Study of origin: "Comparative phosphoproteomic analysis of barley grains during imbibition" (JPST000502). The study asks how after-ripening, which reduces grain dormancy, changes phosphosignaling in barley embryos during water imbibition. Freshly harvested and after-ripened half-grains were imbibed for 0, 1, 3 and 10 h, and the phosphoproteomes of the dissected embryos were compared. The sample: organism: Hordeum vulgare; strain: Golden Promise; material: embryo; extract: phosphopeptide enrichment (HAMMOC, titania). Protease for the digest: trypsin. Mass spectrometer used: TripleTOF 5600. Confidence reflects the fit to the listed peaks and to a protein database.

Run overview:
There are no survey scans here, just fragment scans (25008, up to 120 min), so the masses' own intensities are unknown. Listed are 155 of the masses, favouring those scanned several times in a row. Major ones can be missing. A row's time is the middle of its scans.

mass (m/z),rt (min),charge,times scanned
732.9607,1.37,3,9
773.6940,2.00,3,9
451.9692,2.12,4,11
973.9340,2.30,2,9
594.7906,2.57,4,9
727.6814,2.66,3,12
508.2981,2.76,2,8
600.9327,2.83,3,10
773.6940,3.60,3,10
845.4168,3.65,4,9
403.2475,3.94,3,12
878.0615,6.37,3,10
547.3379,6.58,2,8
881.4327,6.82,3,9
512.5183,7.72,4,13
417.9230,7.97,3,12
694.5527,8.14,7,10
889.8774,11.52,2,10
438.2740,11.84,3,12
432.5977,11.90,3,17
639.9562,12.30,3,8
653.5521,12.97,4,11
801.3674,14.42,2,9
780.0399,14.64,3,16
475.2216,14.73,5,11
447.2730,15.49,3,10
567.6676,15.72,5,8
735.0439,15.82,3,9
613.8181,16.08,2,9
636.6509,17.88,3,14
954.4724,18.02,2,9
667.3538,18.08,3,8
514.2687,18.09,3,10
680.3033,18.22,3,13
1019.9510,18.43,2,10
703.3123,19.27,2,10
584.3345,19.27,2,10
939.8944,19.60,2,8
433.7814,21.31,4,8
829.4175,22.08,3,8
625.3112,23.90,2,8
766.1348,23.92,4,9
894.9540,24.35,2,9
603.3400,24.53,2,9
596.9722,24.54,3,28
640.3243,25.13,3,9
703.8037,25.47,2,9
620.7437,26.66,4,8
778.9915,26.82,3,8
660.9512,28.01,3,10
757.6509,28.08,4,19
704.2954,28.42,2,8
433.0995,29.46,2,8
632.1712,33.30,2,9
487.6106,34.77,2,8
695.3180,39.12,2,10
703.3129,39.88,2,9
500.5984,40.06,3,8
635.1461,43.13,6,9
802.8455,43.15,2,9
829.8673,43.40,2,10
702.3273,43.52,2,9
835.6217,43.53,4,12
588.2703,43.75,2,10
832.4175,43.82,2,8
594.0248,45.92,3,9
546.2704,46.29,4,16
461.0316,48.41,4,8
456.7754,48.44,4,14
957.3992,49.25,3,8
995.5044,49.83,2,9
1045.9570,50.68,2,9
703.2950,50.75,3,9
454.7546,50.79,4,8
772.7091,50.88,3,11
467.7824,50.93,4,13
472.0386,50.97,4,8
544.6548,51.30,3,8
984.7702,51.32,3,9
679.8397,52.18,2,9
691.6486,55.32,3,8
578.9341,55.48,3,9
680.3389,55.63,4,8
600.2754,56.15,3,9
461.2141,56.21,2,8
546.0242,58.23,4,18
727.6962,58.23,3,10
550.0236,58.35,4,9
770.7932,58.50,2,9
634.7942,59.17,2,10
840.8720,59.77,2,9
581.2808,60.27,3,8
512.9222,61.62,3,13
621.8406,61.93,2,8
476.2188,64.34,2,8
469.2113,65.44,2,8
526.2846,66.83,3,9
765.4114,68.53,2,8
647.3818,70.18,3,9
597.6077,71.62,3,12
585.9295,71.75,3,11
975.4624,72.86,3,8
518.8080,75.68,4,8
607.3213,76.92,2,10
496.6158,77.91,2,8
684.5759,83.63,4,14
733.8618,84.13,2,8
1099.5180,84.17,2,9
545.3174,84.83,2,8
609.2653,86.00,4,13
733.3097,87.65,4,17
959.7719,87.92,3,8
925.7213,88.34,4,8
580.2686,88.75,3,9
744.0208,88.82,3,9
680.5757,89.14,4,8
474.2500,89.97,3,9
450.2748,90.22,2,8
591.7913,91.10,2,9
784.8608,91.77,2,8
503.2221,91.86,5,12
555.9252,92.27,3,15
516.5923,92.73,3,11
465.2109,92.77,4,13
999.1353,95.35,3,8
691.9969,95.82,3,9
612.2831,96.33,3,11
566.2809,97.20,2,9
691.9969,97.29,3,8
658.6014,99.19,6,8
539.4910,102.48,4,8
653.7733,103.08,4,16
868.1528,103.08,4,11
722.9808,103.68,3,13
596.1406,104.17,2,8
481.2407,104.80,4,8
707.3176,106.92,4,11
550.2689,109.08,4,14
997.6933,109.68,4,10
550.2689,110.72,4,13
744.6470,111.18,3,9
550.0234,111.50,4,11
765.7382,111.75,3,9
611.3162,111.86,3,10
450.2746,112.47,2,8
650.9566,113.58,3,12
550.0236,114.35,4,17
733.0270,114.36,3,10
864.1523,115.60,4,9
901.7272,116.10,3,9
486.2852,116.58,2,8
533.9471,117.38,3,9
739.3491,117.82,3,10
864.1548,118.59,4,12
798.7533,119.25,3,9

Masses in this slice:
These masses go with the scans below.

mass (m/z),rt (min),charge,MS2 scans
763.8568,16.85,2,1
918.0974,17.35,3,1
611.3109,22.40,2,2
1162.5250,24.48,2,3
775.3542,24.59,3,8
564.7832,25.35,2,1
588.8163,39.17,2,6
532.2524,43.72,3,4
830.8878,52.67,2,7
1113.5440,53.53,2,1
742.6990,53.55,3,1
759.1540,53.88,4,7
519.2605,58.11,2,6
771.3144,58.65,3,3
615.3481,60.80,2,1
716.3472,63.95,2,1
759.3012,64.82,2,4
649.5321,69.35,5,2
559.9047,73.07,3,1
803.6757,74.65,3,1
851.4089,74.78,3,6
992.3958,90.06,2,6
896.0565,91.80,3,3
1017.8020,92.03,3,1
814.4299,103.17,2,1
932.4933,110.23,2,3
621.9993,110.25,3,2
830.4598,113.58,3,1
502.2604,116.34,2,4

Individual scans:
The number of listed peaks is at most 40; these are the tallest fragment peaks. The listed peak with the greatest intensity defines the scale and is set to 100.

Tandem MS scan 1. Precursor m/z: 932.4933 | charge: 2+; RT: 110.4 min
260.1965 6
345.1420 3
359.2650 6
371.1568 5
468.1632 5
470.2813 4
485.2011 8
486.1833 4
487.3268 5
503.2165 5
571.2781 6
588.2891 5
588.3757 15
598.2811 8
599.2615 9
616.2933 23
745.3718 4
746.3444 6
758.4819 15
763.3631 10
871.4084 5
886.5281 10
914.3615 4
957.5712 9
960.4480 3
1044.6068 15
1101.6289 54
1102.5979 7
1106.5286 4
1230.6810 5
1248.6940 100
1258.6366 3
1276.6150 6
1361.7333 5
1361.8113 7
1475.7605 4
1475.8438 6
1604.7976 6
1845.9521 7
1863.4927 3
Top candidate: SATENIFGSAQGLTQVLK [99%]
Fragment assignments:
260.1965 6 y2
345.1420 3 int TEN
359.2650 6 y3
371.1568 5 b4-H2O
468.1632 5 ?
470.2813 4 y9-H2O++
485.2011 8 b5-H2O
486.1833 4 b5-NH3
487.3268 5 y4
503.2165 5 b5
571.2781 6 ?
588.2891 5 ?
588.3757 15 y5
598.2811 8 b6-H2O
599.2615 9 b6-NH3
616.2933 23 b6
745.3718 4 ?
746.3444 6 b7-NH3
758.4819 15 y7
763.3631 10 b7
871.4084 5 ?
886.5281 10 y8
914.3615 4 ?
957.5712 9 y9
960.4480 3 b10-H2O
1044.6068 15 y10
1101.6289 54 y11
1102.5979 7 ?
1106.5286 4 b11
1230.6810 5 y12-H2O
1248.6940 100 y12
1258.6366 3 ?
1276.6150 6 b13
1361.7333 5 ?
1361.8113 7 ?
1475.7605 4 ?
1475.8438 6 y14
1604.7976 6 b16
1845.9521 7 ?
1863.4927 3 ?

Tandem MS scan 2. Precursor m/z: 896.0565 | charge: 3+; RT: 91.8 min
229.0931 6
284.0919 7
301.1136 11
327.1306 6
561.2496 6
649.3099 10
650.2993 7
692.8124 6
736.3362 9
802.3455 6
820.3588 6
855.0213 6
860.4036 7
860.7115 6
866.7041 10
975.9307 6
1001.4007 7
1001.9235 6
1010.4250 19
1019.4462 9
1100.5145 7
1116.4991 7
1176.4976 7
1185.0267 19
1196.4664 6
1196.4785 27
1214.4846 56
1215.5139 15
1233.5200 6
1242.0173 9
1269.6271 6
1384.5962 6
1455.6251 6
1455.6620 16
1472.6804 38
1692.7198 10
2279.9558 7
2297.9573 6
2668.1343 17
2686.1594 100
Top candidate: EQSYSRS[Phospho]PAQPPQREESPYANNA [50%] or EQS[Phospho]YSRSPAQPPQREESPYANNA [20%] or EQSYS[Phospho]RSPAQPPQREESPYANNA [15%]
The fragments leave the site open.
Fragment assignments for the first candidate:
229.0931 6 int NN
284.0919 7 ?
301.1136 11 y3-NH3
327.1306 6 b3-H2O
561.2496 6 ?
649.3099 10 ?
650.2993 7 ?
692.8124 6 ?
736.3362 9 y7
802.3455 6 ?
820.3588 6 b7-H3PO4
855.0213 6 ?
860.4036 7 ?
860.7115 6 ?
866.7041 10 ?
975.9307 6 b16++
1001.4007 7 ?
1001.9235 6 ?
1010.4250 19 b17-H2O++
1019.4462 9 b17++
1100.5145 7 b19-H3PO4++
1116.4991 7 b10-H3PO4
1176.4976 7 b20-NH3++
1185.0267 19 b20++
1196.4664 6 ?
1196.4785 27 b10-H2O
1214.4846 56 b10
1215.5139 15 ?
1233.5200 6 b21-NH3++
1242.0173 9 b21++
1269.6271 6 ?
1384.5962 6 ?
1455.6251 6 ?
1455.6620 16 y13-NH3
1472.6804 38 y13
1692.7198 10 b14
2279.9558 7 b19-H2O
2297.9573 6 b19
2668.1343 17 ?
2686.1594 100 prec

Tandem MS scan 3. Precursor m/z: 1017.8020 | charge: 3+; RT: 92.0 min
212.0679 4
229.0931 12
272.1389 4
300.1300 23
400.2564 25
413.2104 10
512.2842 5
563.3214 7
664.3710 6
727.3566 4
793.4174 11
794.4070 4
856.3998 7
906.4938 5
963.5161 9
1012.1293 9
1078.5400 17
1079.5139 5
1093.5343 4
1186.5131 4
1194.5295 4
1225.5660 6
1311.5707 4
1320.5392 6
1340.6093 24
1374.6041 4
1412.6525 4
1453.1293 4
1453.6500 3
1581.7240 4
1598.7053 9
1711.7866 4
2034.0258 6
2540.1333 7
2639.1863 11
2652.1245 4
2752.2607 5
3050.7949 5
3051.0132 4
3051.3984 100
Top candidate: NNAIVC[Carbamidomethyl]NIGHFDNEIDM[Oxidation]N[Deamidated]GLETYPGVK [99%]
Fragment assignments:
212.0679 4 b2-NH3
229.0931 12 b2
272.1389 4 a3
300.1300 23 b3
400.2564 25 y4
413.2104 10 b4
512.2842 5 b5
563.3214 7 y5
664.3710 6 y6
727.3566 4 y13++
793.4174 11 y7
794.4070 4 ?
856.3998 7 b15++
906.4938 5 y8
963.5161 9 y9
1012.1293 9 prec-NH3+++
1078.5400 17 y10
1079.5139 5 ?
1093.5343 4 b10
1186.5131 4 ?
1194.5295 4 b21++
1225.5660 6 y11
1311.5707 4 y23-NH3++
1320.5392 6 ?
1340.6093 24 y12
1374.6041 4 ?
1412.6525 4 ?
1453.1293 4 b26++
1453.6500 3 ?
1581.7240 4 ?
1598.7053 9 b14
1711.7866 4 b15
2034.0258 6 ?
2540.1333 7 y22
2639.1863 11 y23
2652.1245 4 b23
2752.2607 5 y24
3050.7949 5 ?
3051.0132 4 ?
3051.3984 100 prec

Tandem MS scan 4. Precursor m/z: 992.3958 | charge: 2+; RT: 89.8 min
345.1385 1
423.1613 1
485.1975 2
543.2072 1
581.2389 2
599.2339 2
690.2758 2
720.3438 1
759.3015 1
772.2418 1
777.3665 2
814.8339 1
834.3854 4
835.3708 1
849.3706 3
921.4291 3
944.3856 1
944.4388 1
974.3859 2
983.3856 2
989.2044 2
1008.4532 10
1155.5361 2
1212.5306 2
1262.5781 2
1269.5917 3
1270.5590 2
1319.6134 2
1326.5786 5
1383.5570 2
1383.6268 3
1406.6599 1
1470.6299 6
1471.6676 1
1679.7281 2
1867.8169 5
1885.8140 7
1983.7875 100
Top candidate: TSSS[Phospho]ASGGGGFSSGGGNNM[Oxidation]LR [50%] or TSS[Phospho]SASGGGGFSSGGGNNM[Oxidation]LR [35%] or TS[Phospho]SSASGGGGFSSGGGNNM[Oxidation]LR [10%]
The fragments leave the site open.
Fragment assignments for the first candidate:
345.1385 1 b4-H3PO4
423.1613 1 ?
485.1975 2 ?
543.2072 1 ?
581.2389 2 ?
599.2339 2 ?
690.2758 2 ?
720.3438 1 y6
759.3015 1 ?
772.2418 1 b9
777.3665 2 y7
814.8339 1 ?
834.3854 4 y8
835.3708 1 ?
849.3706 3 y19-H3PO4++
921.4291 3 y9
944.3856 1 ?
944.4388 1 ?
974.3859 2 ?
983.3856 2 prec-H2O++
989.2044 2 ?
1008.4532 10 y10
1155.5361 2 y11
1212.5306 2 y12
1262.5781 2 y14-CH4SO
1269.5917 3 ?
1270.5590 2 ?
1319.6134 2 y15-CH4SO
1326.5786 5 y14
1383.5570 2 ?
1383.6268 3 y15
1406.6599 1 ?
1470.6299 6 y16
1471.6676 1 ?
1679.7281 2 ?
1867.8169 5 ?
1885.8140 7 ?
1983.7875 100 prec

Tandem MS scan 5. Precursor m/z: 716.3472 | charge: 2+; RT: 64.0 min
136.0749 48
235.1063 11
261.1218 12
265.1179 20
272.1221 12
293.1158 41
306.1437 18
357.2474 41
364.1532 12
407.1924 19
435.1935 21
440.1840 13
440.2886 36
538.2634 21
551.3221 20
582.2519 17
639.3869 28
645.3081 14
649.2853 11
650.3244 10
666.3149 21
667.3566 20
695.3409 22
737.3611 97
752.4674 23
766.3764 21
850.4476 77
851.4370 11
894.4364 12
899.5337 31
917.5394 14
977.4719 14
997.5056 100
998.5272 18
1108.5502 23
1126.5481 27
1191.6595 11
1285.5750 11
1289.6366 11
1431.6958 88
Top candidate: AAYEFLAQT[Phospho]PIK [99%]
Fragment assignments:
136.0749 48 immonium Y
235.1063 11 int AY
261.1218 12 ?
265.1179 20 ?
272.1221 12 ?
293.1158 41 ?
306.1437 18 b3
357.2474 41 y3
364.1532 12 ?
407.1924 19 a4
435.1935 21 b4
440.1840 13 int YEF
440.2886 36 y4-H3PO4
538.2634 21 y4
551.3221 20 ?
582.2519 17 b5
639.3869 28 y6-H3PO4
645.3081 14 y10++
649.2853 11 y5-NH3
650.3244 10 ?
666.3149 21 y5
667.3566 20 prec-H3PO4++
695.3409 22 b6
737.3611 97 y6
752.4674 23 y7-H3PO4
766.3764 21 b7
850.4476 77 y7
851.4370 11 ?
894.4364 12 b8
899.5337 31 y8-H3PO4
917.5394 14 ?
977.4719 14 b9-H3PO4
997.5056 100 y8
998.5272 18 ?
1108.5502 23 y9-H2O
1126.5481 27 y9
1191.6595 11 y10-H3PO4
1285.5750 11 b11
1289.6366 11 y10
1431.6958 88 prec

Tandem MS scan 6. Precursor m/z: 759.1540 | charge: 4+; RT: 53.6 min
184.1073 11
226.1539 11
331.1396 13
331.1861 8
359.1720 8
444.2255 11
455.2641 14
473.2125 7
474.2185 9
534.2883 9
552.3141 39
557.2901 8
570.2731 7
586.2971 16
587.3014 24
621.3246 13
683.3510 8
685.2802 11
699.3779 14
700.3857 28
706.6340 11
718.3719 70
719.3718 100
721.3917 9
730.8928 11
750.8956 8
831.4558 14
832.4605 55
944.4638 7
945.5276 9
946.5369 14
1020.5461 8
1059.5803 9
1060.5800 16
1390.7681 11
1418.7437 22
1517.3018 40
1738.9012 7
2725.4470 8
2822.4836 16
Top candidate: NPPPGAPHLIVTTPEIEGLRPKS[Phospho]PPPKN [85%]
Fragment assignments:
184.1073 11 a2
226.1539 11 ?
331.1396 13 ?
331.1861 8 ?
359.1720 8 ?
444.2255 11 ?
455.2641 14 y4
473.2125 7 ?
474.2185 9 ?
534.2883 9 ?
552.3141 39 y5
557.2901 8 ?
570.2731 7 ?
586.2971 16 ?
587.3014 24 ?
621.3246 13 y6-H3PO4
683.3510 8 ?
685.2802 11 ?
699.3779 14 ?
700.3857 28 ?
706.6340 11 ?
718.3719 70 y19+++
719.3718 100 ?
721.3917 9 ?
730.8928 11 ?
750.8956 8 ?
831.4558 14 ?
832.4605 55 ?
944.4638 7 y8
945.5276 9 ?
946.5369 14 ?
1020.5461 8 y18++
1059.5803 9 ?
1060.5800 16 ?
1390.7681 11 ?
1418.7437 22 ?
1517.3018 40 prec++
1738.9012 7 y15
2725.4470 8 y25
2822.4836 16 y26

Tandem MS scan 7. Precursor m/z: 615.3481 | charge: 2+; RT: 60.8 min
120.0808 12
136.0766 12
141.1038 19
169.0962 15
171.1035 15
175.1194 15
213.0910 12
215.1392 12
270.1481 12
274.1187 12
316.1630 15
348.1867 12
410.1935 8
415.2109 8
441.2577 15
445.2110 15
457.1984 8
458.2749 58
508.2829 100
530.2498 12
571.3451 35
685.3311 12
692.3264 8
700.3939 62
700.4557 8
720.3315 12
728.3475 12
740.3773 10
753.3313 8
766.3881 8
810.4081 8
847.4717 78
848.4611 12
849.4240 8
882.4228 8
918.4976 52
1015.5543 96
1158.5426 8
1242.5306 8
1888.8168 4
Top candidate: ITPAFELPVSR [99%]
Fragment assignments:
120.0808 12 immonium F
136.0766 12 ?
141.1038 19 int PA-CO
169.0962 15 int PA
171.1035 15 ?
175.1194 15 y1
213.0910 12 ?
215.1392 12 b2
270.1481 12 ?
274.1187 12 ?
316.1630 15 int PAF
348.1867 12 ?
410.1935 8 ?
415.2109 8 ?
441.2577 15 ?
445.2110 15 int PAFE
457.1984 8 ?
458.2749 58 y4
508.2829 100 y9++
530.2498 12 ?
571.3451 35 y5
685.3311 12 ?
692.3264 8 ?
700.3939 62 y6
700.4557 8 ?
720.3315 12 ?
728.3475 12 ?
740.3773 10 ?
753.3313 8 ?
766.3881 8 ?
810.4081 8 ?
847.4717 78 y7
848.4611 12 ?
849.4240 8 ?
882.4228 8 ?
918.4976 52 y8
1015.5543 96 y9
1158.5426 8 ?
1242.5306 8 ?
1888.8168 4 ?

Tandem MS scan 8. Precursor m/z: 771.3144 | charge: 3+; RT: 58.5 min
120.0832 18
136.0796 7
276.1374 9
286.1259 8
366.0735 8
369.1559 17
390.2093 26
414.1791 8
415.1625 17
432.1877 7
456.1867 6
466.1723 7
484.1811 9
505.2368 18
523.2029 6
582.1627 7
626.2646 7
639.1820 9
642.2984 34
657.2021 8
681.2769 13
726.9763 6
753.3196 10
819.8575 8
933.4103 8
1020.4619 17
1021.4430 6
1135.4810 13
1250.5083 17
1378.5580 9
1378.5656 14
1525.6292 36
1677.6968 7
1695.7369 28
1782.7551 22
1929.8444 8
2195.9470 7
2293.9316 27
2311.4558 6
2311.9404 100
Top candidate: QS[Phospho]SFSGLFQDDSYQHDTNR [50%] or QSS[Phospho]FSGLFQDDSYQHDTNR [45%]
The fragments leave the site open.
Fragment assignments for the first candidate:
120.0832 18 immonium F
136.0796 7 ?
276.1374 9 ?
286.1259 8 ?
366.0735 8 b3-NH3
369.1559 17 ?
390.2093 26 y3
414.1791 8 ?
415.1625 17 ?
432.1877 7 b4-H3PO4
456.1867 6 ?
466.1723 7 ?
484.1811 9 ?
505.2368 18 y4
523.2029 6 ?
582.1627 7 ?
626.2646 7 ?
639.1820 9 ?
642.2984 34 y5
657.2021 8 b6-NH3
681.2769 13 y11-NH3++
726.9763 6 ?
753.3196 10 y6-NH3
819.8575 8 y13++
933.4103 8 y7
1020.4619 17 y8
1021.4430 6 ?
1135.4810 13 y9
1250.5083 17 y10
1378.5580 9 ?
1378.5656 14 y11
1525.6292 36 y12
1677.6968 7 y14-H2O
1695.7369 28 y14
1782.7551 22 y15
1929.8444 8 y16
2195.9470 7 ?
2293.9316 27 ?
2311.4558 6 ?
2311.9404 100 prec

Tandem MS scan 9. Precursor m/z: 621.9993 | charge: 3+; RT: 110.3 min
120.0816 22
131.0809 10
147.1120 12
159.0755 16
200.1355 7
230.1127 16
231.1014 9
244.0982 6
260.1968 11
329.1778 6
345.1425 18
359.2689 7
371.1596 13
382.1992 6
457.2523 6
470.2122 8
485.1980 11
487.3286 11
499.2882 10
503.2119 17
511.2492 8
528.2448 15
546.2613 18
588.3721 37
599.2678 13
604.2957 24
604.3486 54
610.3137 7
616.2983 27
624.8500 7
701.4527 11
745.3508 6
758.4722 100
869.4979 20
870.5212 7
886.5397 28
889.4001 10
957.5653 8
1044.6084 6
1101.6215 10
Same neutral mass as scan 1, in a different charge state and at about the same time. The peaks in common include scan 1's y3, y4, y5, y7, y8, y9, y10 and y11.
Top candidate: SATENIFGSAQGLTQVLK [99%]
Fragment assignments:
120.0816 22 immonium F
131.0809 10 a2
147.1120 12 y1
159.0755 16 b2
200.1355 7 ?
230.1127 16 int TQ
231.1014 9 ?
244.0982 6 ?
260.1968 11 y2
329.1778 6 ?
345.1425 18 int TEN
359.2689 7 y3
371.1596 13 b4-H2O
382.1992 6 ?
457.2523 6 ?
470.2122 8 ?
485.1980 11 b5-H2O
487.3286 11 y4
499.2882 10 ?
503.2119 17 b5
511.2492 8 ?
528.2448 15 ?
546.2613 18 ?
588.3721 37 y5
599.2678 13 b6-NH3
604.2957 24 ?
604.3486 54 ?
610.3137 7 ?
616.2983 27 b6
624.8500 7 y12++
701.4527 11 y6
745.3508 6 b7-H2O
758.4722 100 y7
869.4979 20 y8-NH3
870.5212 7 ?
886.5397 28 y8
889.4001 10 b9-H2O
957.5653 8 y9
1044.6084 6 y10
1101.6215 10 y11

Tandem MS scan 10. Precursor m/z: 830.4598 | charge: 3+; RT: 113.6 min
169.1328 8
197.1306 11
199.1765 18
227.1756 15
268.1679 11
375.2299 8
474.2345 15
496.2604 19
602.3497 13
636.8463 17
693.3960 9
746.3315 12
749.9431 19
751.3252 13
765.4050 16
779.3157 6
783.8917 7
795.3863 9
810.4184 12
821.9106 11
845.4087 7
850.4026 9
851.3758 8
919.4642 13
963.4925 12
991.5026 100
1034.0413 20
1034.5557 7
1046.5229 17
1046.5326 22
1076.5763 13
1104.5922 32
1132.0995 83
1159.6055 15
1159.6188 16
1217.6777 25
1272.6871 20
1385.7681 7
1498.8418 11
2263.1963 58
Top candidate: LIPVALQEGDHVLLPEYGGLEVK [90%]
Fragment assignments:
169.1328 8 ?
197.1306 11 ?
199.1765 18 ?
227.1756 15 b2
268.1679 11 ?
375.2299 8 y3
474.2345 15 ?
496.2604 19 y9++
602.3497 13 y6
636.8463 17 b12++
693.3960 9 b13++
746.3315 12 ?
749.9431 19 b14++
751.3252 13 ?
765.4050 16 y7
779.3157 6 ?
783.8917 7 ?
795.3863 9 ?
810.4184 12 ?
821.9106 11 ?
845.4087 7 ?
850.4026 9 ?
851.3758 8 ?
919.4642 13 ?
963.4925 12 ?
991.5026 100 y9
1034.0413 20 y19++
1034.5557 7 ?
1046.5229 17 ?
1046.5326 22 ?
1076.5763 13 ?
1104.5922 32 y10
1132.0995 83 y21++
1159.6055 15 ?
1159.6188 16 ?
1217.6777 25 y11
1272.6871 20 b12
1385.7681 7 b13
1498.8418 11 b14
2263.1963 58 y21

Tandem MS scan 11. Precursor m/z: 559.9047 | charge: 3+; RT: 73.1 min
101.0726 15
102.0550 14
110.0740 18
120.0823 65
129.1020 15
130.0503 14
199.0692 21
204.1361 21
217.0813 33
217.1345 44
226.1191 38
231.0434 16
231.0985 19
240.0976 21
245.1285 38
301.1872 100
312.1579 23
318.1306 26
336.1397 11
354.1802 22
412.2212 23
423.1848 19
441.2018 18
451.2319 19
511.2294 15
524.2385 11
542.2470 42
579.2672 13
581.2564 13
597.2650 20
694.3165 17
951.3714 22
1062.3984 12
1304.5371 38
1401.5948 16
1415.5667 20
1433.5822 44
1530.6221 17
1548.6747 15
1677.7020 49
Top candidate: FPPQQQDC[Glutathione]QPGK [40%]
Fragment assignments:
101.0726 15 ?
102.0550 14 ?
110.0740 18 ?
120.0823 65 immonium F
129.1020 15 y1-H2O
130.0503 14 ?
199.0692 21 ?
204.1361 21 y2
217.0813 33 ?
217.1345 44 a2
226.1191 38 ?
231.0434 16 ?
231.0985 19 ?
240.0976 21 ?
245.1285 38 b2
301.1872 100 y3
312.1579 23 ?
318.1306 26 ?
336.1397 11 ?
354.1802 22 int PQQ
412.2212 23 y4-NH3
423.1848 19 ?
441.2018 18 ?
451.2319 19 int PPQQ
511.2294 15 ?
524.2385 11 ?
542.2470 42 ?
579.2672 13 ?
581.2564 13 ?
597.2650 20 int PQQQD
694.3165 17 int PPQQQD
951.3714 22 ?
1062.3984 12 y7-H2O
1304.5371 38 ?
1401.5948 16 ?
1415.5667 20 y10-H2O
1433.5822 44 y10
1530.6221 17 y11
1548.6747 15 ?
1677.7020 49 prec

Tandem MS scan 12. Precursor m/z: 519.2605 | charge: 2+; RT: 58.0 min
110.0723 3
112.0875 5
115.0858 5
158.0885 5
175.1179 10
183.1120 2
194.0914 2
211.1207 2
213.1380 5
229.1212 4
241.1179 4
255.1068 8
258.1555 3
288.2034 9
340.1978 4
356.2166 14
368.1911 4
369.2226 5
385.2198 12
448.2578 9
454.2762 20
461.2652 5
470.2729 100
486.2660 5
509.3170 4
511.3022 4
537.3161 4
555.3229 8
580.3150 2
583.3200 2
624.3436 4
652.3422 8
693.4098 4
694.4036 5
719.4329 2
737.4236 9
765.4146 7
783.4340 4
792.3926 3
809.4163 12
Top candidate: LDRTPS[Phospho]IR [98%]
Fragment assignments:
110.0723 3 ?
112.0875 5 immonium R-NH3
115.0858 5 ?
158.0885 5 ?
175.1179 10 y1
183.1120 2 ?
194.0914 2 ?
211.1207 2 ?
213.1380 5 ?
229.1212 4 b2
241.1179 4 ?
255.1068 8 ?
258.1555 3 int RT
288.2034 9 y2
340.1978 4 ?
356.2166 14 y6-H3PO4++
368.1911 4 b3-NH3
369.2226 5 ?
385.2198 12 b3
448.2578 9 ?
454.2762 20 y4-H3PO4
461.2652 5 ?
470.2729 100 prec-H3PO4++
486.2660 5 b4
509.3170 4 ?
511.3022 4 ?
537.3161 4 ?
555.3229 8 y5-H3PO4
580.3150 2 ?
583.3200 2 b5
624.3436 4 ?
652.3422 8 b6-H3PO4
693.4098 4 ?
694.4036 5 ?
719.4329 2 ?
737.4236 9 ?
765.4146 7 b7-H3PO4
783.4340 4 ?
792.3926 3 ?
809.4163 12 y6

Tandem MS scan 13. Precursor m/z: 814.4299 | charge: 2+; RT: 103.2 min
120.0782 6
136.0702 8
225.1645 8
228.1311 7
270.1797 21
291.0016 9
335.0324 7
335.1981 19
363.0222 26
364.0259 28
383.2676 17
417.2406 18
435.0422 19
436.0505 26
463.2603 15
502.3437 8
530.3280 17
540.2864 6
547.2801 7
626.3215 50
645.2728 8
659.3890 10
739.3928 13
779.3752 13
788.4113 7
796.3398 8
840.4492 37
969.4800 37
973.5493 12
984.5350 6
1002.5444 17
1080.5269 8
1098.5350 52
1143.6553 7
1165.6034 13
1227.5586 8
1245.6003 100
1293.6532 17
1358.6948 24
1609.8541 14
Top candidate: GVILFEETLYQSTK [99%]
Fragment assignments:
120.0782 6 immonium F
136.0702 8 ?
225.1645 8 ?
228.1311 7 ?
270.1797 21 b3
291.0016 9 ?
335.0324 7 ?
335.1981 19 y3
363.0222 26 ?
364.0259 28 ?
383.2676 17 b4
417.2406 18 ?
435.0422 19 ?
436.0505 26 ?
463.2603 15 y4
502.3437 8 ?
530.3280 17 b5
540.2864 6 ?
547.2801 7 ?
626.3215 50 y5
645.2728 8 ?
659.3890 10 b6
739.3928 13 y6
779.3752 13 ?
788.4113 7 b7
796.3398 8 ?
840.4492 37 y7
969.4800 37 y8
973.5493 12 ?
984.5350 6 b9-H2O
1002.5444 17 b9
1080.5269 8 y9-H2O
1098.5350 52 y9
1143.6553 7 ?
1165.6034 13 b10
1227.5586 8 ?
1245.6003 100 y10
1293.6532 17 b11
1358.6948 24 y11
1609.8541 14 ?

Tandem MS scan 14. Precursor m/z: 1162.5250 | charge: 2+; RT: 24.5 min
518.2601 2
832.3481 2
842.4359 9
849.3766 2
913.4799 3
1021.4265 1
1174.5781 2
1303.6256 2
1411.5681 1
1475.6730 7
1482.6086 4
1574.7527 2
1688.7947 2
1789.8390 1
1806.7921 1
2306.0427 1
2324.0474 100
Top candidate: YGQDATNVGDEGGFAPNIQENK [90%]
Fragment assignments:
518.2601 2 y4
832.3481 2 b8-NH3
842.4359 9 y7
849.3766 2 b8
913.4799 3 y8
1021.4265 1 b10
1174.5781 2 y11
1303.6256 2 y12
1411.5681 1 b14
1475.6730 7 y14
1482.6086 4 b15
1574.7527 2 y15
1688.7947 2 y16
1789.8390 1 y17
1806.7921 1 b18
2306.0427 1 ?
2324.0474 100 prec

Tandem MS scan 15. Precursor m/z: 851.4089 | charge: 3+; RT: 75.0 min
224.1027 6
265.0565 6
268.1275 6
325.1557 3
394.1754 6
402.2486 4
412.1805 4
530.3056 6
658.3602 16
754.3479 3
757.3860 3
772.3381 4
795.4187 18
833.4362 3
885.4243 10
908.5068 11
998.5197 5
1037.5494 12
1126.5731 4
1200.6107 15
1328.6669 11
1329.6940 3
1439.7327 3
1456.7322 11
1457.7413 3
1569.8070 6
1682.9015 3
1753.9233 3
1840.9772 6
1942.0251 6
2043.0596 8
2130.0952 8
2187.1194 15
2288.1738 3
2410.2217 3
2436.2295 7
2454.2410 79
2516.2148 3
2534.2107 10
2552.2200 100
Top candidate: S[Phospho]PTGSTTSALLQQYELHQQQVR [98%]
Fragment assignments:
224.1027 6 ?
265.0565 6 b2
268.1275 6 b3-H3PO4
325.1557 3 b4-H3PO4
394.1754 6 ?
402.2486 4 y3
412.1805 4 b5-H3PO4
530.3056 6 y4
658.3602 16 y5
754.3479 3 ?
757.3860 3 ?
772.3381 4 b9-H3PO4
795.4187 18 y6
833.4362 3 y13-NH3++
885.4243 10 b10-H3PO4
908.5068 11 y7
998.5197 5 b11-H3PO4
1037.5494 12 y8
1126.5731 4 b12-H3PO4
1200.6107 15 y9
1328.6669 11 y10
1329.6940 3 ?
1439.7327 3 ?
1456.7322 11 y11
1457.7413 3 y11 13C
1569.8070 6 y12
1682.9015 3 y13
1753.9233 3 y14
1840.9772 6 y15
1942.0251 6 y16
2043.0596 8 y17
2130.0952 8 y18
2187.1194 15 y19
2288.1738 3 y20
2410.2217 3 ?
2436.2295 7 ?
2454.2410 79 ?
2516.2148 3 ?
2534.2107 10 ?
2552.2200 100 prec

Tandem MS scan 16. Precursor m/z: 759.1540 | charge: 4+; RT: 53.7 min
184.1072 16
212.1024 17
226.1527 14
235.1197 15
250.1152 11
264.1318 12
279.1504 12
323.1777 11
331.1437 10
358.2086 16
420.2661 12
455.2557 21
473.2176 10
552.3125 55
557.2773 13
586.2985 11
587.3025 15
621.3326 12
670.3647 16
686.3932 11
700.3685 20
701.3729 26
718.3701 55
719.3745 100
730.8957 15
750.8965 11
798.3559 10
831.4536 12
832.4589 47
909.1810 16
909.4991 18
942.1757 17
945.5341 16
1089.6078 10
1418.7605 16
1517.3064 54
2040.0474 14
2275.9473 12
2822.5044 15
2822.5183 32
The same precursor as scan 6 and at about the same time. Shared peaks include that scan's y4, y5, y19+++ and y26.
Top candidate: NPPPGAPHLIVTTPEIEGLRPKS[Phospho]PPPKN [85%]
Fragment assignments:
184.1072 16 a2
212.1024 17 b2
226.1527 14 ?
235.1197 15 ?
250.1152 11 ?
264.1318 12 ?
279.1504 12 ?
323.1777 11 ?
331.1437 10 ?
358.2086 16 y3
420.2661 12 ?
455.2557 21 y4
473.2176 10 ?
552.3125 55 y5
557.2773 13 int PPGAPH
586.2985 11 ?
587.3025 15 ?
621.3326 12 y6-H3PO4
670.3647 16 ?
686.3932 11 ?
700.3685 20 y12++
701.3729 26 ?
718.3701 55 y19+++
719.3745 100 ?
730.8957 15 ?
750.8965 11 ?
798.3559 10 ?
831.4536 12 ?
832.4589 47 ?
909.1810 16 ?
909.4991 18 ?
942.1757 17 ?
945.5341 16 ?
1089.6078 10 ?
1418.7605 16 ?
1517.3064 54 ?
2040.0474 14 y18
2275.9473 12 ?
2822.5044 15 y26
2822.5183 32 ?

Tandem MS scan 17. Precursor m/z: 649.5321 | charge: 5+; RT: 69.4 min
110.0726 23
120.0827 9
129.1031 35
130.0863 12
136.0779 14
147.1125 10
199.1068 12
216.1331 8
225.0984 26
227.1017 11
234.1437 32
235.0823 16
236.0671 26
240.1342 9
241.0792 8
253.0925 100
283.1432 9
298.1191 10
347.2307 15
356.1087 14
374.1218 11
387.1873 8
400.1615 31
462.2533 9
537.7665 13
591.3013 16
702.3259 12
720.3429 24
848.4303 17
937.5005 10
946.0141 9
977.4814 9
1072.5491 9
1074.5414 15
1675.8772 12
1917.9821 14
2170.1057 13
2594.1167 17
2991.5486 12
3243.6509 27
Top candidate: DHFYQFQWRPRPPSLLTPEKEEDISK [90%]
Fragment assignments:
110.0726 23 immonium H
120.0827 9 immonium F
129.1031 35 y1-H2O
130.0863 12 y1-NH3
136.0779 14 immonium Y
147.1125 10 y1
199.1068 12 int TP
216.1331 8 y2-H2O
225.0984 26 a2
227.1017 11 int PE
234.1437 32 y2
235.0823 16 b2-H2O
236.0671 26 ?
240.1342 9 ?
241.0792 8 ?
253.0925 100 b2
283.1432 9 ?
298.1191 10 ?
347.2307 15 y3
356.1087 14 int EED-H2O
374.1218 11 int EED
387.1873 8 int EKE
400.1615 31 b3
462.2533 9 y4
537.7665 13 y9++
591.3013 16 y5
702.3259 12 y6-H2O
720.3429 24 y6
848.4303 17 y7
937.5005 10 ?
946.0141 9 ?
977.4814 9 y8
1072.5491 9 ?
1074.5414 15 y9
1675.8772 12 ?
1917.9821 14 ?
2170.1057 13 b17
2594.1167 17 ?
2991.5486 12 y24
3243.6509 27 ?

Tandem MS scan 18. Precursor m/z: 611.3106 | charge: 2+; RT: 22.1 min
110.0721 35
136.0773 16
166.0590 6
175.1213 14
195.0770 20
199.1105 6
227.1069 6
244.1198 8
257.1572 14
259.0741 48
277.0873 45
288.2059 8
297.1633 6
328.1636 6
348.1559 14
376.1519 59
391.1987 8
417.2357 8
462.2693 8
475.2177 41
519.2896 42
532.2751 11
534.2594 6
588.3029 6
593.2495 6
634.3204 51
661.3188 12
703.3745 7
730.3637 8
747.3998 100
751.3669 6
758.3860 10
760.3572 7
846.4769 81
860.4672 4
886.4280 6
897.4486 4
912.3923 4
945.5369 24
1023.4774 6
Top candidate: [Acetyl]-SM[Oxidation]VVLDGSTVR [99%]
Fragment assignments:
110.0721 35 ?
136.0773 16 ?
166.0590 6 ?
175.1213 14 y1
195.0770 20 ?
199.1105 6 ?
227.1069 6 ?
244.1198 8 ?
257.1572 14 y2-NH3
259.0741 48 b2-H2O
277.0873 45 b2
288.2059 8 ?
297.1633 6 ?
328.1636 6 ?
348.1559 14 a3
376.1519 59 b3
391.1987 8 ?
417.2357 8 ?
462.2693 8 y4
475.2177 41 b4
519.2896 42 y5
532.2751 11 ?
534.2594 6 ?
588.3029 6 b5
593.2495 6 ?
634.3204 51 y6
661.3188 12 ?
703.3745 7 ?
730.3637 8 y7-NH3
747.3998 100 y7
751.3669 6 ?
758.3860 10 ?
760.3572 7 b7
846.4769 81 y8
860.4672 4 ?
886.4280 6 ?
897.4486 4 ?
912.3923 4 ?
945.5369 24 y9
1023.4774 6 ?

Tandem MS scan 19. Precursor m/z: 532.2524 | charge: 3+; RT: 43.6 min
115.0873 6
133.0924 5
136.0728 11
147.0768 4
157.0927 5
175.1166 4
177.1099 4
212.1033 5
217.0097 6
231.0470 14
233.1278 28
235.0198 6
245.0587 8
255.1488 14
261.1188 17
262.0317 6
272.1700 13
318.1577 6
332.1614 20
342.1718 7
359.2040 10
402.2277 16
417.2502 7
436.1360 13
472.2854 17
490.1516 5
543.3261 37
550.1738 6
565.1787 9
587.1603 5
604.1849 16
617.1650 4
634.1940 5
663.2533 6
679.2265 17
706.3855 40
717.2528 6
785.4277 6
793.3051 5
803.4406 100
Top candidate: C[Glutathione]GVNIPYAISPR [85%]
Fragment assignments:
115.0873 6 ?
133.0924 5 ?
136.0728 11 immonium Y
147.0768 4 ?
157.0927 5 ?
175.1166 4 y1
177.1099 4 ?
212.1033 5 ?
217.0097 6 ?
231.0470 14 ?
233.1278 28 ?
235.0198 6 ?
245.0587 8 ?
255.1488 14 y2-NH3
261.1188 17 ?
262.0317 6 ?
272.1700 13 y2
318.1577 6 ?
332.1614 20 int PYA
342.1718 7 y3-NH3
359.2040 10 y3
402.2277 16 y7++
417.2502 7 ?
436.1360 13 ?
472.2854 17 y4
490.1516 5 ?
543.3261 37 y5
550.1738 6 ?
565.1787 9 b3
587.1603 5 ?
604.1849 16 ?
617.1650 4 ?
634.1940 5 ?
663.2533 6 ?
679.2265 17 b4
706.3855 40 y6
717.2528 6 ?
785.4277 6 y7-H2O
793.3051 5 ?
803.4406 100 y7

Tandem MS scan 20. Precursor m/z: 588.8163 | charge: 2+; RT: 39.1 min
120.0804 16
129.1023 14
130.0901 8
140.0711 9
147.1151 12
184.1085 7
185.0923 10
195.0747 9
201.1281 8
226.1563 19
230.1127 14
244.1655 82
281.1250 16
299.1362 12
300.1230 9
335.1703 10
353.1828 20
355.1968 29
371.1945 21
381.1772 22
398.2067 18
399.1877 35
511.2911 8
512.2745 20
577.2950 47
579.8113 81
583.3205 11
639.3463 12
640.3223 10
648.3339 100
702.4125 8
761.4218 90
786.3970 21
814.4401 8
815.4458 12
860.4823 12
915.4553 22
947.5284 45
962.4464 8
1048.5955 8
Top candidate: QTSVLAGFEPK [99%]
Fragment assignments:
120.0804 16 immonium F
129.1023 14 y1-H2O
130.0901 8 ?
140.0711 9 ?
147.1151 12 y1
184.1085 7 ?
185.0923 10 ?
195.0747 9 ?
201.1281 8 ?
226.1563 19 y2-H2O
230.1127 14 b2
244.1655 82 y2
281.1250 16 ?
299.1362 12 b3-H2O
300.1230 9 b3-NH3
335.1703 10 ?
353.1828 20 ?
355.1968 29 y3-H2O
371.1945 21 ?
381.1772 22 ?
398.2067 18 b4-H2O
399.1877 35 b4-NH3
511.2911 8 b5-H2O
512.2745 20 b5-NH3
577.2950 47 y5
579.8113 81 prec-H2O++
583.3205 11 ?
639.3463 12 b7-H2O
640.3223 10 b7-NH3
648.3339 100 y6
702.4125 8 ?
761.4218 90 y7
786.3970 21 ?
814.4401 8 ?
815.4458 12 ?
860.4823 12 y8
915.4553 22 b9-H2O
947.5284 45 y9
962.4464 8 ?
1048.5955 8 ?

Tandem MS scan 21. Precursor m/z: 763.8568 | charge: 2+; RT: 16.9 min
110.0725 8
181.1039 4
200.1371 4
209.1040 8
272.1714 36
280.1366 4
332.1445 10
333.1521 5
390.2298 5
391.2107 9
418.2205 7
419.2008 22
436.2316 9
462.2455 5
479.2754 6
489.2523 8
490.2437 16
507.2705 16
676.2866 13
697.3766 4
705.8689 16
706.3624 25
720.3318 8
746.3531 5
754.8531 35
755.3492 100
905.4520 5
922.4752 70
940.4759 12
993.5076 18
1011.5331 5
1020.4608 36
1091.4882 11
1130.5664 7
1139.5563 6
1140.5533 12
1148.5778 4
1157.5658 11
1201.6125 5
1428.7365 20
Top candidate: QVAHAPQELNS[Phospho]PR [99%]
Fragment assignments:
110.0725 8 immonium H
181.1039 4 ?
200.1371 4 a2
209.1040 8 int AH
272.1714 36 y2
280.1366 4 ?
332.1445 10 ?
333.1521 5 ?
390.2298 5 ?
391.2107 9 ?
418.2205 7 b4-H2O
419.2008 22 b4-NH3
436.2316 9 b4
462.2455 5 ?
479.2754 6 a5
489.2523 8 b5-H2O
490.2437 16 b5-NH3
507.2705 16 b5
676.2866 13 ?
697.3766 4 y6-H3PO4
705.8689 16 ?
706.3624 25 ?
720.3318 8 ?
746.3531 5 ?
754.8531 35 prec-H2O++
755.3492 100 prec-NH3++
905.4520 5 ?
922.4752 70 y8-H3PO4
940.4759 12 ?
993.5076 18 y9-H3PO4
1011.5331 5 ?
1020.4608 36 y8
1091.4882 11 y9
1130.5664 7 y10-H3PO4
1139.5563 6 ?
1140.5533 12 ?
1148.5778 4 ?
1157.5658 11 b11-H3PO4
1201.6125 5 y11-H3PO4
1428.7365 20 ?

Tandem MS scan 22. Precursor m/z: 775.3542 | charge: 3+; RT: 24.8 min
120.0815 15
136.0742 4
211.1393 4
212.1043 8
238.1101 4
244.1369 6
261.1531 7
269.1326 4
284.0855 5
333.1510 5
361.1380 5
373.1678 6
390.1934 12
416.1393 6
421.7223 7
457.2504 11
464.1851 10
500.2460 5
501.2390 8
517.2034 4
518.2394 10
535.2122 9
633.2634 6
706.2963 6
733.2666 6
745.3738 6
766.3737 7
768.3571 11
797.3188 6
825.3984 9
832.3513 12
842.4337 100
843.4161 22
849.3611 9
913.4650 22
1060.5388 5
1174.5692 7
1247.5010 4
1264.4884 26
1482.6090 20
Same neutral mass as scan 14, at another charge and at about the same time. Shared peaks include scan 14's b8, b15, y7, y8 and y11.
Top candidate: YGQDATNVGDEGGFAPNIQENK [90%]
Fragment assignments:
120.0815 15 immonium F
136.0742 4 immonium Y
211.1393 4 ?
212.1043 8 ?
238.1101 4 ?
244.1369 6 ?
261.1531 7 y2
269.1326 4 ?
284.0855 5 ?
333.1510 5 int GGFA
361.1380 5 ?
373.1678 6 y3-NH3
390.1934 12 y3
416.1393 6 ?
421.7223 7 y7++
457.2504 11 ?
464.1851 10 b4
500.2460 5 y4-H2O
501.2390 8 y4-NH3
517.2034 4 b5-H2O
518.2394 10 ?
535.2122 9 b5
633.2634 6 ?
706.2963 6 ?
733.2666 6 b7-NH3
745.3738 6 y6
766.3737 7 ?
768.3571 11 ?
797.3188 6 ?
825.3984 9 y7-NH3
832.3513 12 b8-NH3
842.4337 100 y7
843.4161 22 ?
849.3611 9 b8
913.4650 22 y8
1060.5388 5 y9
1174.5692 7 y11
1247.5010 4 b13-NH3
1264.4884 26 b13
1482.6090 20 b15

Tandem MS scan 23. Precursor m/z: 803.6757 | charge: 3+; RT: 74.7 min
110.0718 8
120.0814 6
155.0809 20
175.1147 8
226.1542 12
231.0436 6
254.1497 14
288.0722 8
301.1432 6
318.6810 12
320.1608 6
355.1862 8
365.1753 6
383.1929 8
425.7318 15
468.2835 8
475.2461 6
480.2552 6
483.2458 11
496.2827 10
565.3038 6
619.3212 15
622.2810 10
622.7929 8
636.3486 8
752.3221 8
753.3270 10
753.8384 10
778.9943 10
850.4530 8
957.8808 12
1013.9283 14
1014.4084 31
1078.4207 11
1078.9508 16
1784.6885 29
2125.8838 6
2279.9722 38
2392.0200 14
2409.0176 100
Top candidate: GPVEIC[Glutathione]FDYDDVDAAYRR [90%]
Fragment assignments:
110.0718 8 ?
120.0814 6 immonium F
155.0809 20 b2
175.1147 8 ?
226.1542 12 a3
231.0436 6 ?
254.1497 14 b3
288.0722 8 ?
301.1432 6 ?
318.6810 12 y5++
320.1608 6 ?
355.1862 8 ?
365.1753 6 b4-H2O
383.1929 8 b4
425.7318 15 y7++
468.2835 8 a5
475.2461 6 ?
480.2552 6 ?
483.2458 11 y8++
496.2827 10 b5
565.3038 6 ?
619.3212 15 y5-NH3
622.2810 10 y10++
622.7929 8 ?
636.3486 8 y5
752.3221 8 y16+++
753.3270 10 y12++
753.8384 10 ?
778.9943 10 ?
850.4530 8 y7
957.8808 12 ?
1013.9283 14 y14++
1014.4084 31 ?
1078.4207 11 y15++
1078.9508 16 ?
1784.6885 29 ?
2125.8838 6 ?
2279.9722 38 ?
2392.0200 14 ?
2409.0176 100 prec

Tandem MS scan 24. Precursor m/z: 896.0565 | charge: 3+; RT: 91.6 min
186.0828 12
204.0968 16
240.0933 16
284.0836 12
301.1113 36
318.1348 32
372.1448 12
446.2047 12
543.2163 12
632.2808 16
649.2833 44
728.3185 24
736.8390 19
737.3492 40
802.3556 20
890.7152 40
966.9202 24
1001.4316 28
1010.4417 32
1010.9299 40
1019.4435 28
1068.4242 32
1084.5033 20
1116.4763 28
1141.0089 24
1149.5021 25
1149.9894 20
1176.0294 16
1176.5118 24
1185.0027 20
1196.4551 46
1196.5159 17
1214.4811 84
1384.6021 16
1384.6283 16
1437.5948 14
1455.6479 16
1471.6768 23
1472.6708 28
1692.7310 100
Top candidate: EQSY[Phospho]SRSPAQPPQREESPYANNA [35%] or EQSYSRS[Phospho]PAQPPQREESPYANNA [20%] or EQS[Phospho]YSRSPAQPPQREESPYANNA [20%] or EQSYS[Phospho]RSPAQPPQREESPYANNA [10%]
The fragments leave the site open.
Fragment assignments for the first candidate:
186.0828 12 ?
204.0968 16 y2
240.0933 16 b2-H2O
284.0836 12 ?
301.1113 36 y3-NH3
318.1348 32 y3
372.1448 12 y4-NH3
446.2047 12 int PYAN
543.2163 12 ?
632.2808 16 ?
649.2833 44 y6
728.3185 24 y13-NH3++
736.8390 19 y13++
737.3492 40 int PPQREE
802.3556 20 ?
890.7152 40 ?
966.9202 24 b16-H2O++
1001.4316 28 ?
1010.4417 32 b17-H2O++
1010.9299 40 b17-NH3++
1019.4435 28 b17++
1068.4242 32 b9-H2O
1084.5033 20 ?
1116.4763 28 ?
1141.0089 24 ?
1149.5021 25 b19++
1149.9894 20 ?
1176.0294 16 b20-H2O++
1176.5118 24 b20-NH3++
1185.0027 20 b20++
1196.4551 46 b10-H2O
1196.5159 17 ?
1214.4811 84 b10
1384.6021 16 ?
1384.6283 16 ?
1437.5948 14 ?
1455.6479 16 y13-NH3
1471.6768 23 ?
1472.6708 28 y13
1692.7310 100 b14

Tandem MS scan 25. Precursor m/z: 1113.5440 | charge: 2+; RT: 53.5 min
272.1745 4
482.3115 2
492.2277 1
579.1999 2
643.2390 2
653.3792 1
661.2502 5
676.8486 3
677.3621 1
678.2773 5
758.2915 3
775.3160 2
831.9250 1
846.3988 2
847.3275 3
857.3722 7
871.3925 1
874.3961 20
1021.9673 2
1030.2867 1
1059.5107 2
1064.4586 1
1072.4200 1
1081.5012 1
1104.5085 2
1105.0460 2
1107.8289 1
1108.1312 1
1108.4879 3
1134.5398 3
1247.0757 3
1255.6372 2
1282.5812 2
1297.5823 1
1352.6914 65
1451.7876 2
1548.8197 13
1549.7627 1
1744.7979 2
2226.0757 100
Top candidate: VDEYGNPVPPVDQYGNPIPR [99%]
Fragment assignments:
272.1745 4 y2
482.3115 2 y4
492.2277 1 ?
579.1999 2 ?
643.2390 2 ?
653.3792 1 y6
661.2502 5 b6-NH3
676.8486 3 y12++
677.3621 1 ?
678.2773 5 b6
758.2915 3 b7-NH3
775.3160 2 b7
831.9250 1 y15++
846.3988 2 a8
847.3275 3 ?
857.3722 7 b8-NH3
871.3925 1 ?
874.3961 20 b8
1021.9673 2 ?
1030.2867 1 ?
1059.5107 2 y9
1064.4586 1 ?
1072.4200 1 ?
1081.5012 1 ?
1104.5085 2 ?
1105.0460 2 prec-NH3++
1107.8289 1 ?
1108.1312 1 ?
1108.4879 3 ?
1134.5398 3 ?
1247.0757 3 ?
1255.6372 2 y11
1282.5812 2 b12
1297.5823 1 ?
1352.6914 65 y12
1451.7876 2 y13
1548.8197 13 y14
1549.7627 1 ?
1744.7979 2 b16
2226.0757 100 prec

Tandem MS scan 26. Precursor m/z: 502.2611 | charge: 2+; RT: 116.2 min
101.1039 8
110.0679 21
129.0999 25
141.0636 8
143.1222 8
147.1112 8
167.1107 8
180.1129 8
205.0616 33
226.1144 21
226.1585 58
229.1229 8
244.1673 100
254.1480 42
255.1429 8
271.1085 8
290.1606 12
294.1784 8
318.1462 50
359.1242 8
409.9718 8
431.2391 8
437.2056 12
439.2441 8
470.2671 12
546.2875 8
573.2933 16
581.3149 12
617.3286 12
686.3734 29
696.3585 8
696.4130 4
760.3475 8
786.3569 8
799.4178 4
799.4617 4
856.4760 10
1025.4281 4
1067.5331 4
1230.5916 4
Top candidate: M[Oxidation]GIIDVDPK [99%]
Fragment assignments:
101.1039 8 ?
110.0679 21 ?
129.0999 25 ?
141.0636 8 ?
143.1222 8 ?
147.1112 8 y1
167.1107 8 ?
180.1129 8 ?
205.0616 33 b2
226.1144 21 ?
226.1585 58 ?
229.1229 8 ?
244.1673 100 y2
254.1480 42 b3-CH4SO
255.1429 8 ?
271.1085 8 ?
290.1606 12 ?
294.1784 8 ?
318.1462 50 b3
359.1242 8 ?
409.9718 8 ?
431.2391 8 b4
437.2056 12 ?
439.2441 8 ?
470.2671 12 ?
546.2875 8 ?
573.2933 16 y5
581.3149 12 ?
617.3286 12 ?
686.3734 29 y6
696.3585 8 b7-CH4SO
696.4130 4 ?
760.3475 8 b7
786.3569 8 ?
799.4178 4 ?
799.4617 4 y7
856.4760 10 y8
1025.4281 4 ?
1067.5331 4 ?
1230.5916 4 ?

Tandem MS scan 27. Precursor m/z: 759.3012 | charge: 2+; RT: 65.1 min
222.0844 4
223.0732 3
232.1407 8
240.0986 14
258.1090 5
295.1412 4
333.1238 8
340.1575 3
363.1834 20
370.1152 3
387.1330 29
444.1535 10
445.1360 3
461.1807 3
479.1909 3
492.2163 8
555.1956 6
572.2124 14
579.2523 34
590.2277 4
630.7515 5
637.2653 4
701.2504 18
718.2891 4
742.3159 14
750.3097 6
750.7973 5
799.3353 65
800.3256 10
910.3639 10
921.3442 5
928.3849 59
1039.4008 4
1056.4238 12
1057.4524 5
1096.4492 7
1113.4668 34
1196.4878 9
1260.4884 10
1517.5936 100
Top candidate: EQM[Oxidation]GQEGYSEMGR [99%]
Fragment assignments:
222.0844 4 ?
223.0732 3 ?
232.1407 8 y2
240.0986 14 b2-H2O
258.1090 5 b2
295.1412 4 ?
333.1238 8 int QM[Oxidation]G
340.1575 3 ?
363.1834 20 y3
370.1152 3 ?
387.1330 29 b3-H2O
444.1535 10 b4-H2O
445.1360 3 b4-NH3
461.1807 3 int QM[Oxidation]GQ
479.1909 3 ?
492.2163 8 y4
555.1956 6 ?
572.2124 14 b5-H2O
579.2523 34 y5
590.2277 4 b5
630.7515 5 y11++
637.2653 4 ?
701.2504 18 b6-H2O
718.2891 4 ?
742.3159 14 y6
750.3097 6 prec-H2O++
750.7973 5 prec-NH3++
799.3353 65 y7
800.3256 10 ?
910.3639 10 y8-H2O
921.3442 5 b8-H2O
928.3849 59 y8
1039.4008 4 y9-NH3
1056.4238 12 y9
1057.4524 5 ?
1096.4492 7 y10-NH3
1113.4668 34 y10
1196.4878 9 ?
1260.4884 10 y11
1517.5936 100 prec

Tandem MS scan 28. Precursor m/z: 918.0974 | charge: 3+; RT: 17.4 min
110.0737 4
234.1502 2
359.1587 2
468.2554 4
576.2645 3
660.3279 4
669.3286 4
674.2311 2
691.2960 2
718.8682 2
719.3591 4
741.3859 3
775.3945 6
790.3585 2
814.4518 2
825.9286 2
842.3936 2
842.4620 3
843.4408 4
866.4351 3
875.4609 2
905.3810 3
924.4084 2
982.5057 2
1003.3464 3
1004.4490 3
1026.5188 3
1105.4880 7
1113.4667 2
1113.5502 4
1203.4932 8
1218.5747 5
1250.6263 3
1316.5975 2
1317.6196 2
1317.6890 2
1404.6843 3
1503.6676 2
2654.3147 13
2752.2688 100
Top candidate: RVPDSSVTPSSHSVLTVDVDS[Phospho]GDTSK [45%] or RVPDSSVTPSSHSVLTVDVDSGDT[Phospho]SK [30%] or RVPDSSVTPSSHSVLTVDVDSGDTS[Phospho]K [20%]
The fragments leave the site open.
Fragment assignments for the first candidate:
110.0737 4 immonium H
234.1502 2 ?
359.1587 2 ?
468.2554 4 b4
576.2645 3 y6-H3PO4
660.3279 4 b13-H2O++
669.3286 4 b13++
674.2311 2 y6
691.2960 2 y7-H3PO4
718.8682 2 b14++
719.3591 4 ?
741.3859 3 b7
775.3945 6 b15++
790.3585 2 y8-H3PO4
814.4518 2 ?
825.9286 2 b16++
842.3936 2 ?
842.4620 3 ?
843.4408 4 ?
866.4351 3 ?
875.4609 2 b17++
905.3810 3 y9-H3PO4
924.4084 2 ?
982.5057 2 b19++
1003.3464 3 y9
1004.4490 3 y10-H3PO4
1026.5188 3 b10
1105.4880 7 y11-H3PO4
1113.4667 2 ?
1113.5502 4 b11
1203.4932 8 y11
1218.5747 5 y12-H3PO4
1250.6263 3 b12
1316.5975 2 ?
1317.6196 2 ?
1317.6890 2 ?
1404.6843 3 y14-H3PO4
1503.6676 2 ?
2654.3147 13 ?
2752.2688 100 prec

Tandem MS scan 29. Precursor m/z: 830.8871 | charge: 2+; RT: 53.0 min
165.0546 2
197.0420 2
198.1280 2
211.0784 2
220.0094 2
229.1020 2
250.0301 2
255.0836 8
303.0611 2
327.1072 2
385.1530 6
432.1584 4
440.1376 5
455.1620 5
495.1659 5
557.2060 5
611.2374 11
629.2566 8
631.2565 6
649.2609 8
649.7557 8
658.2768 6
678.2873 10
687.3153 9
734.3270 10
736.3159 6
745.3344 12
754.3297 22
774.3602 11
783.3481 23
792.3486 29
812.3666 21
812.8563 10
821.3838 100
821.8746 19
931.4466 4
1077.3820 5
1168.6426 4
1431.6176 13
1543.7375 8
Top candidate: none found

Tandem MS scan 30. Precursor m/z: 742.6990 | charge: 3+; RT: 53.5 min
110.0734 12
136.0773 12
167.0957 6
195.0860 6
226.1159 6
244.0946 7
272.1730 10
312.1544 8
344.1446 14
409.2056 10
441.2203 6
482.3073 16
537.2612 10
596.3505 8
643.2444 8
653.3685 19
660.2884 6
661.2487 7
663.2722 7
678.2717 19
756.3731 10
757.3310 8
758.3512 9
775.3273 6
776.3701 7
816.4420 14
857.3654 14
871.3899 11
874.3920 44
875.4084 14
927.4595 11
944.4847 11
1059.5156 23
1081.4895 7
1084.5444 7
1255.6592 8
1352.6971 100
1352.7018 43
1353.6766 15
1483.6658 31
Same neutral mass as scan 25, in a different charge state and at about the same time. The peaks in common include that scan's b7, b8, y2, y4, y6, y9, y11 and y12.
Top candidate: VDEYGNPVPPVDQYGNPIPR [99%]
Fragment assignments:
110.0734 12 ?
136.0773 12 immonium Y
167.0957 6 ?
195.0860 6 ?
226.1159 6 ?
244.0946 7 int DQ
272.1730 10 y2
312.1544 8 int PVD
344.1446 14 b3
409.2056 10 int PPVD
441.2203 6 ?
482.3073 16 y4
537.2612 10 ?
596.3505 8 y5
643.2444 8 ?
653.3685 19 y6
660.2884 6 ?
661.2487 7 b6-NH3
663.2722 7 ?
678.2717 19 b6
756.3731 10 ?
757.3310 8 ?
758.3512 9 ?
775.3273 6 b7
776.3701 7 ?
816.4420 14 y7
857.3654 14 b8-NH3
871.3899 11 ?
874.3920 44 b8
875.4084 14 ?
927.4595 11 y8-NH3
944.4847 11 y8
1059.5156 23 y9
1081.4895 7 ?
1084.5444 7 ?
1255.6592 8 y11
1352.6971 100 y12
1352.7018 43 ?
1353.6766 15 ?
1483.6658 31 ?

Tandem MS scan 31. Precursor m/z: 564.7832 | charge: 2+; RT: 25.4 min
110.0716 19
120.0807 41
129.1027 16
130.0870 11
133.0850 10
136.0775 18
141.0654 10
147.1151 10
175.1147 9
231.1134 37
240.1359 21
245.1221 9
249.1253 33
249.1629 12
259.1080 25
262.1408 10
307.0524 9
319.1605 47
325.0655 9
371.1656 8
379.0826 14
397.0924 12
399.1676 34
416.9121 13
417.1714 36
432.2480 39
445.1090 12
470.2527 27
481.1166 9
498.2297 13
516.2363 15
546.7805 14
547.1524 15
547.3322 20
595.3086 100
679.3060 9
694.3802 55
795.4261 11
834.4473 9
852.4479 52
Top candidate: EFGTVYLGDK [99%]
Fragment assignments:
110.0716 19 ?
120.0807 41 immonium F
129.1027 16 y1-H2O
130.0870 11 y1-NH3
133.0850 10 ?
136.0775 18 immonium Y
141.0654 10 ?
147.1151 10 y1
175.1147 9 ?
231.1134 37 ?
240.1359 21 ?
245.1221 9 ?
249.1253 33 a2
249.1629 12 ?
259.1080 25 b2-H2O
262.1408 10 y2
307.0524 9 ?
319.1605 47 y3
325.0655 9 ?
371.1656 8 ?
379.0826 14 ?
397.0924 12 ?
399.1676 34 ?
416.9121 13 ?
417.1714 36 b4-H2O
432.2480 39 y4
445.1090 12 ?
470.2527 27 ?
481.1166 9 ?
498.2297 13 ?
516.2363 15 ?
546.7805 14 ?
547.1524 15 ?
547.3322 20 ?
595.3086 100 y5
679.3060 9 b6-H2O
694.3802 55 y6
795.4261 11 y7
834.4473 9 y8-H2O
852.4479 52 y8

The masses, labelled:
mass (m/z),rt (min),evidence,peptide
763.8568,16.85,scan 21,QVAHAPQELNS[Phospho]PR
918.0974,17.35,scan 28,RVPDSSVTPSSHSVLTVDVDS[Phospho]GDTSK (site uncertain)
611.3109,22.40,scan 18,[Acetyl]-SM[Oxidation]VVLDGSTVR
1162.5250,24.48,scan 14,YGQDATNVGDEGGFAPNIQENK
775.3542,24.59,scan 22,YGQDATNVGDEGGFAPNIQENK
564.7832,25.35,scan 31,EFGTVYLGDK
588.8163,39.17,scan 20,QTSVLAGFEPK
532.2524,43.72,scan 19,C[Glutathione]GVNIPYAISPR
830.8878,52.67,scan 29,not assigned
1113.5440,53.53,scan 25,VDEYGNPVPPVDQYGNPIPR
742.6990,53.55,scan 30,VDEYGNPVPPVDQYGNPIPR
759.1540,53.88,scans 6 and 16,NPPPGAPHLIVTTPEIEGLRPKS[Phospho]PPPKN
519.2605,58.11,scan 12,LDRTPS[Phospho]IR
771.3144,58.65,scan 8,QS[Phospho]SFSGLFQDDSYQHDTNR (site uncertain)
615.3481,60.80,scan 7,ITPAFELPVSR
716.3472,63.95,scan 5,AAYEFLAQT[Phospho]PIK
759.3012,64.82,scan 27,EQM[Oxidation]GQEGYSEMGR
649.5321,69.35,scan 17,DHFYQFQWRPRPPSLLTPEKEEDISK
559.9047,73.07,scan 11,FPPQQQDC[Glutathione]QPGK (only a guess)
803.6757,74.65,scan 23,GPVEIC[Glutathione]FDYDDVDAAYRR
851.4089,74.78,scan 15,S[Phospho]PTGSTTSALLQQYELHQQQVR
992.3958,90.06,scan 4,TSSS[Phospho]ASGGGGFSSGGGNNM[Oxidation]LR (site uncertain)
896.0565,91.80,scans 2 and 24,EQSYSRS[Phospho]PAQPPQREESPYANNA (site uncertain)
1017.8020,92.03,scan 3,NNAIVC[Carbamidomethyl]NIGHFDNEIDM[Oxidation]N[Deamidated]GLETYPGVK
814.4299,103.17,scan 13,GVILFEETLYQSTK
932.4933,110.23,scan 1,SATENIFGSAQGLTQVLK
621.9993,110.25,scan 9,SATENIFGSAQGLTQVLK
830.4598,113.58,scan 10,LIPVALQEGDHVLLPEYGGLEVK
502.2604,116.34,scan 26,M[Oxidation]GIIDVDPK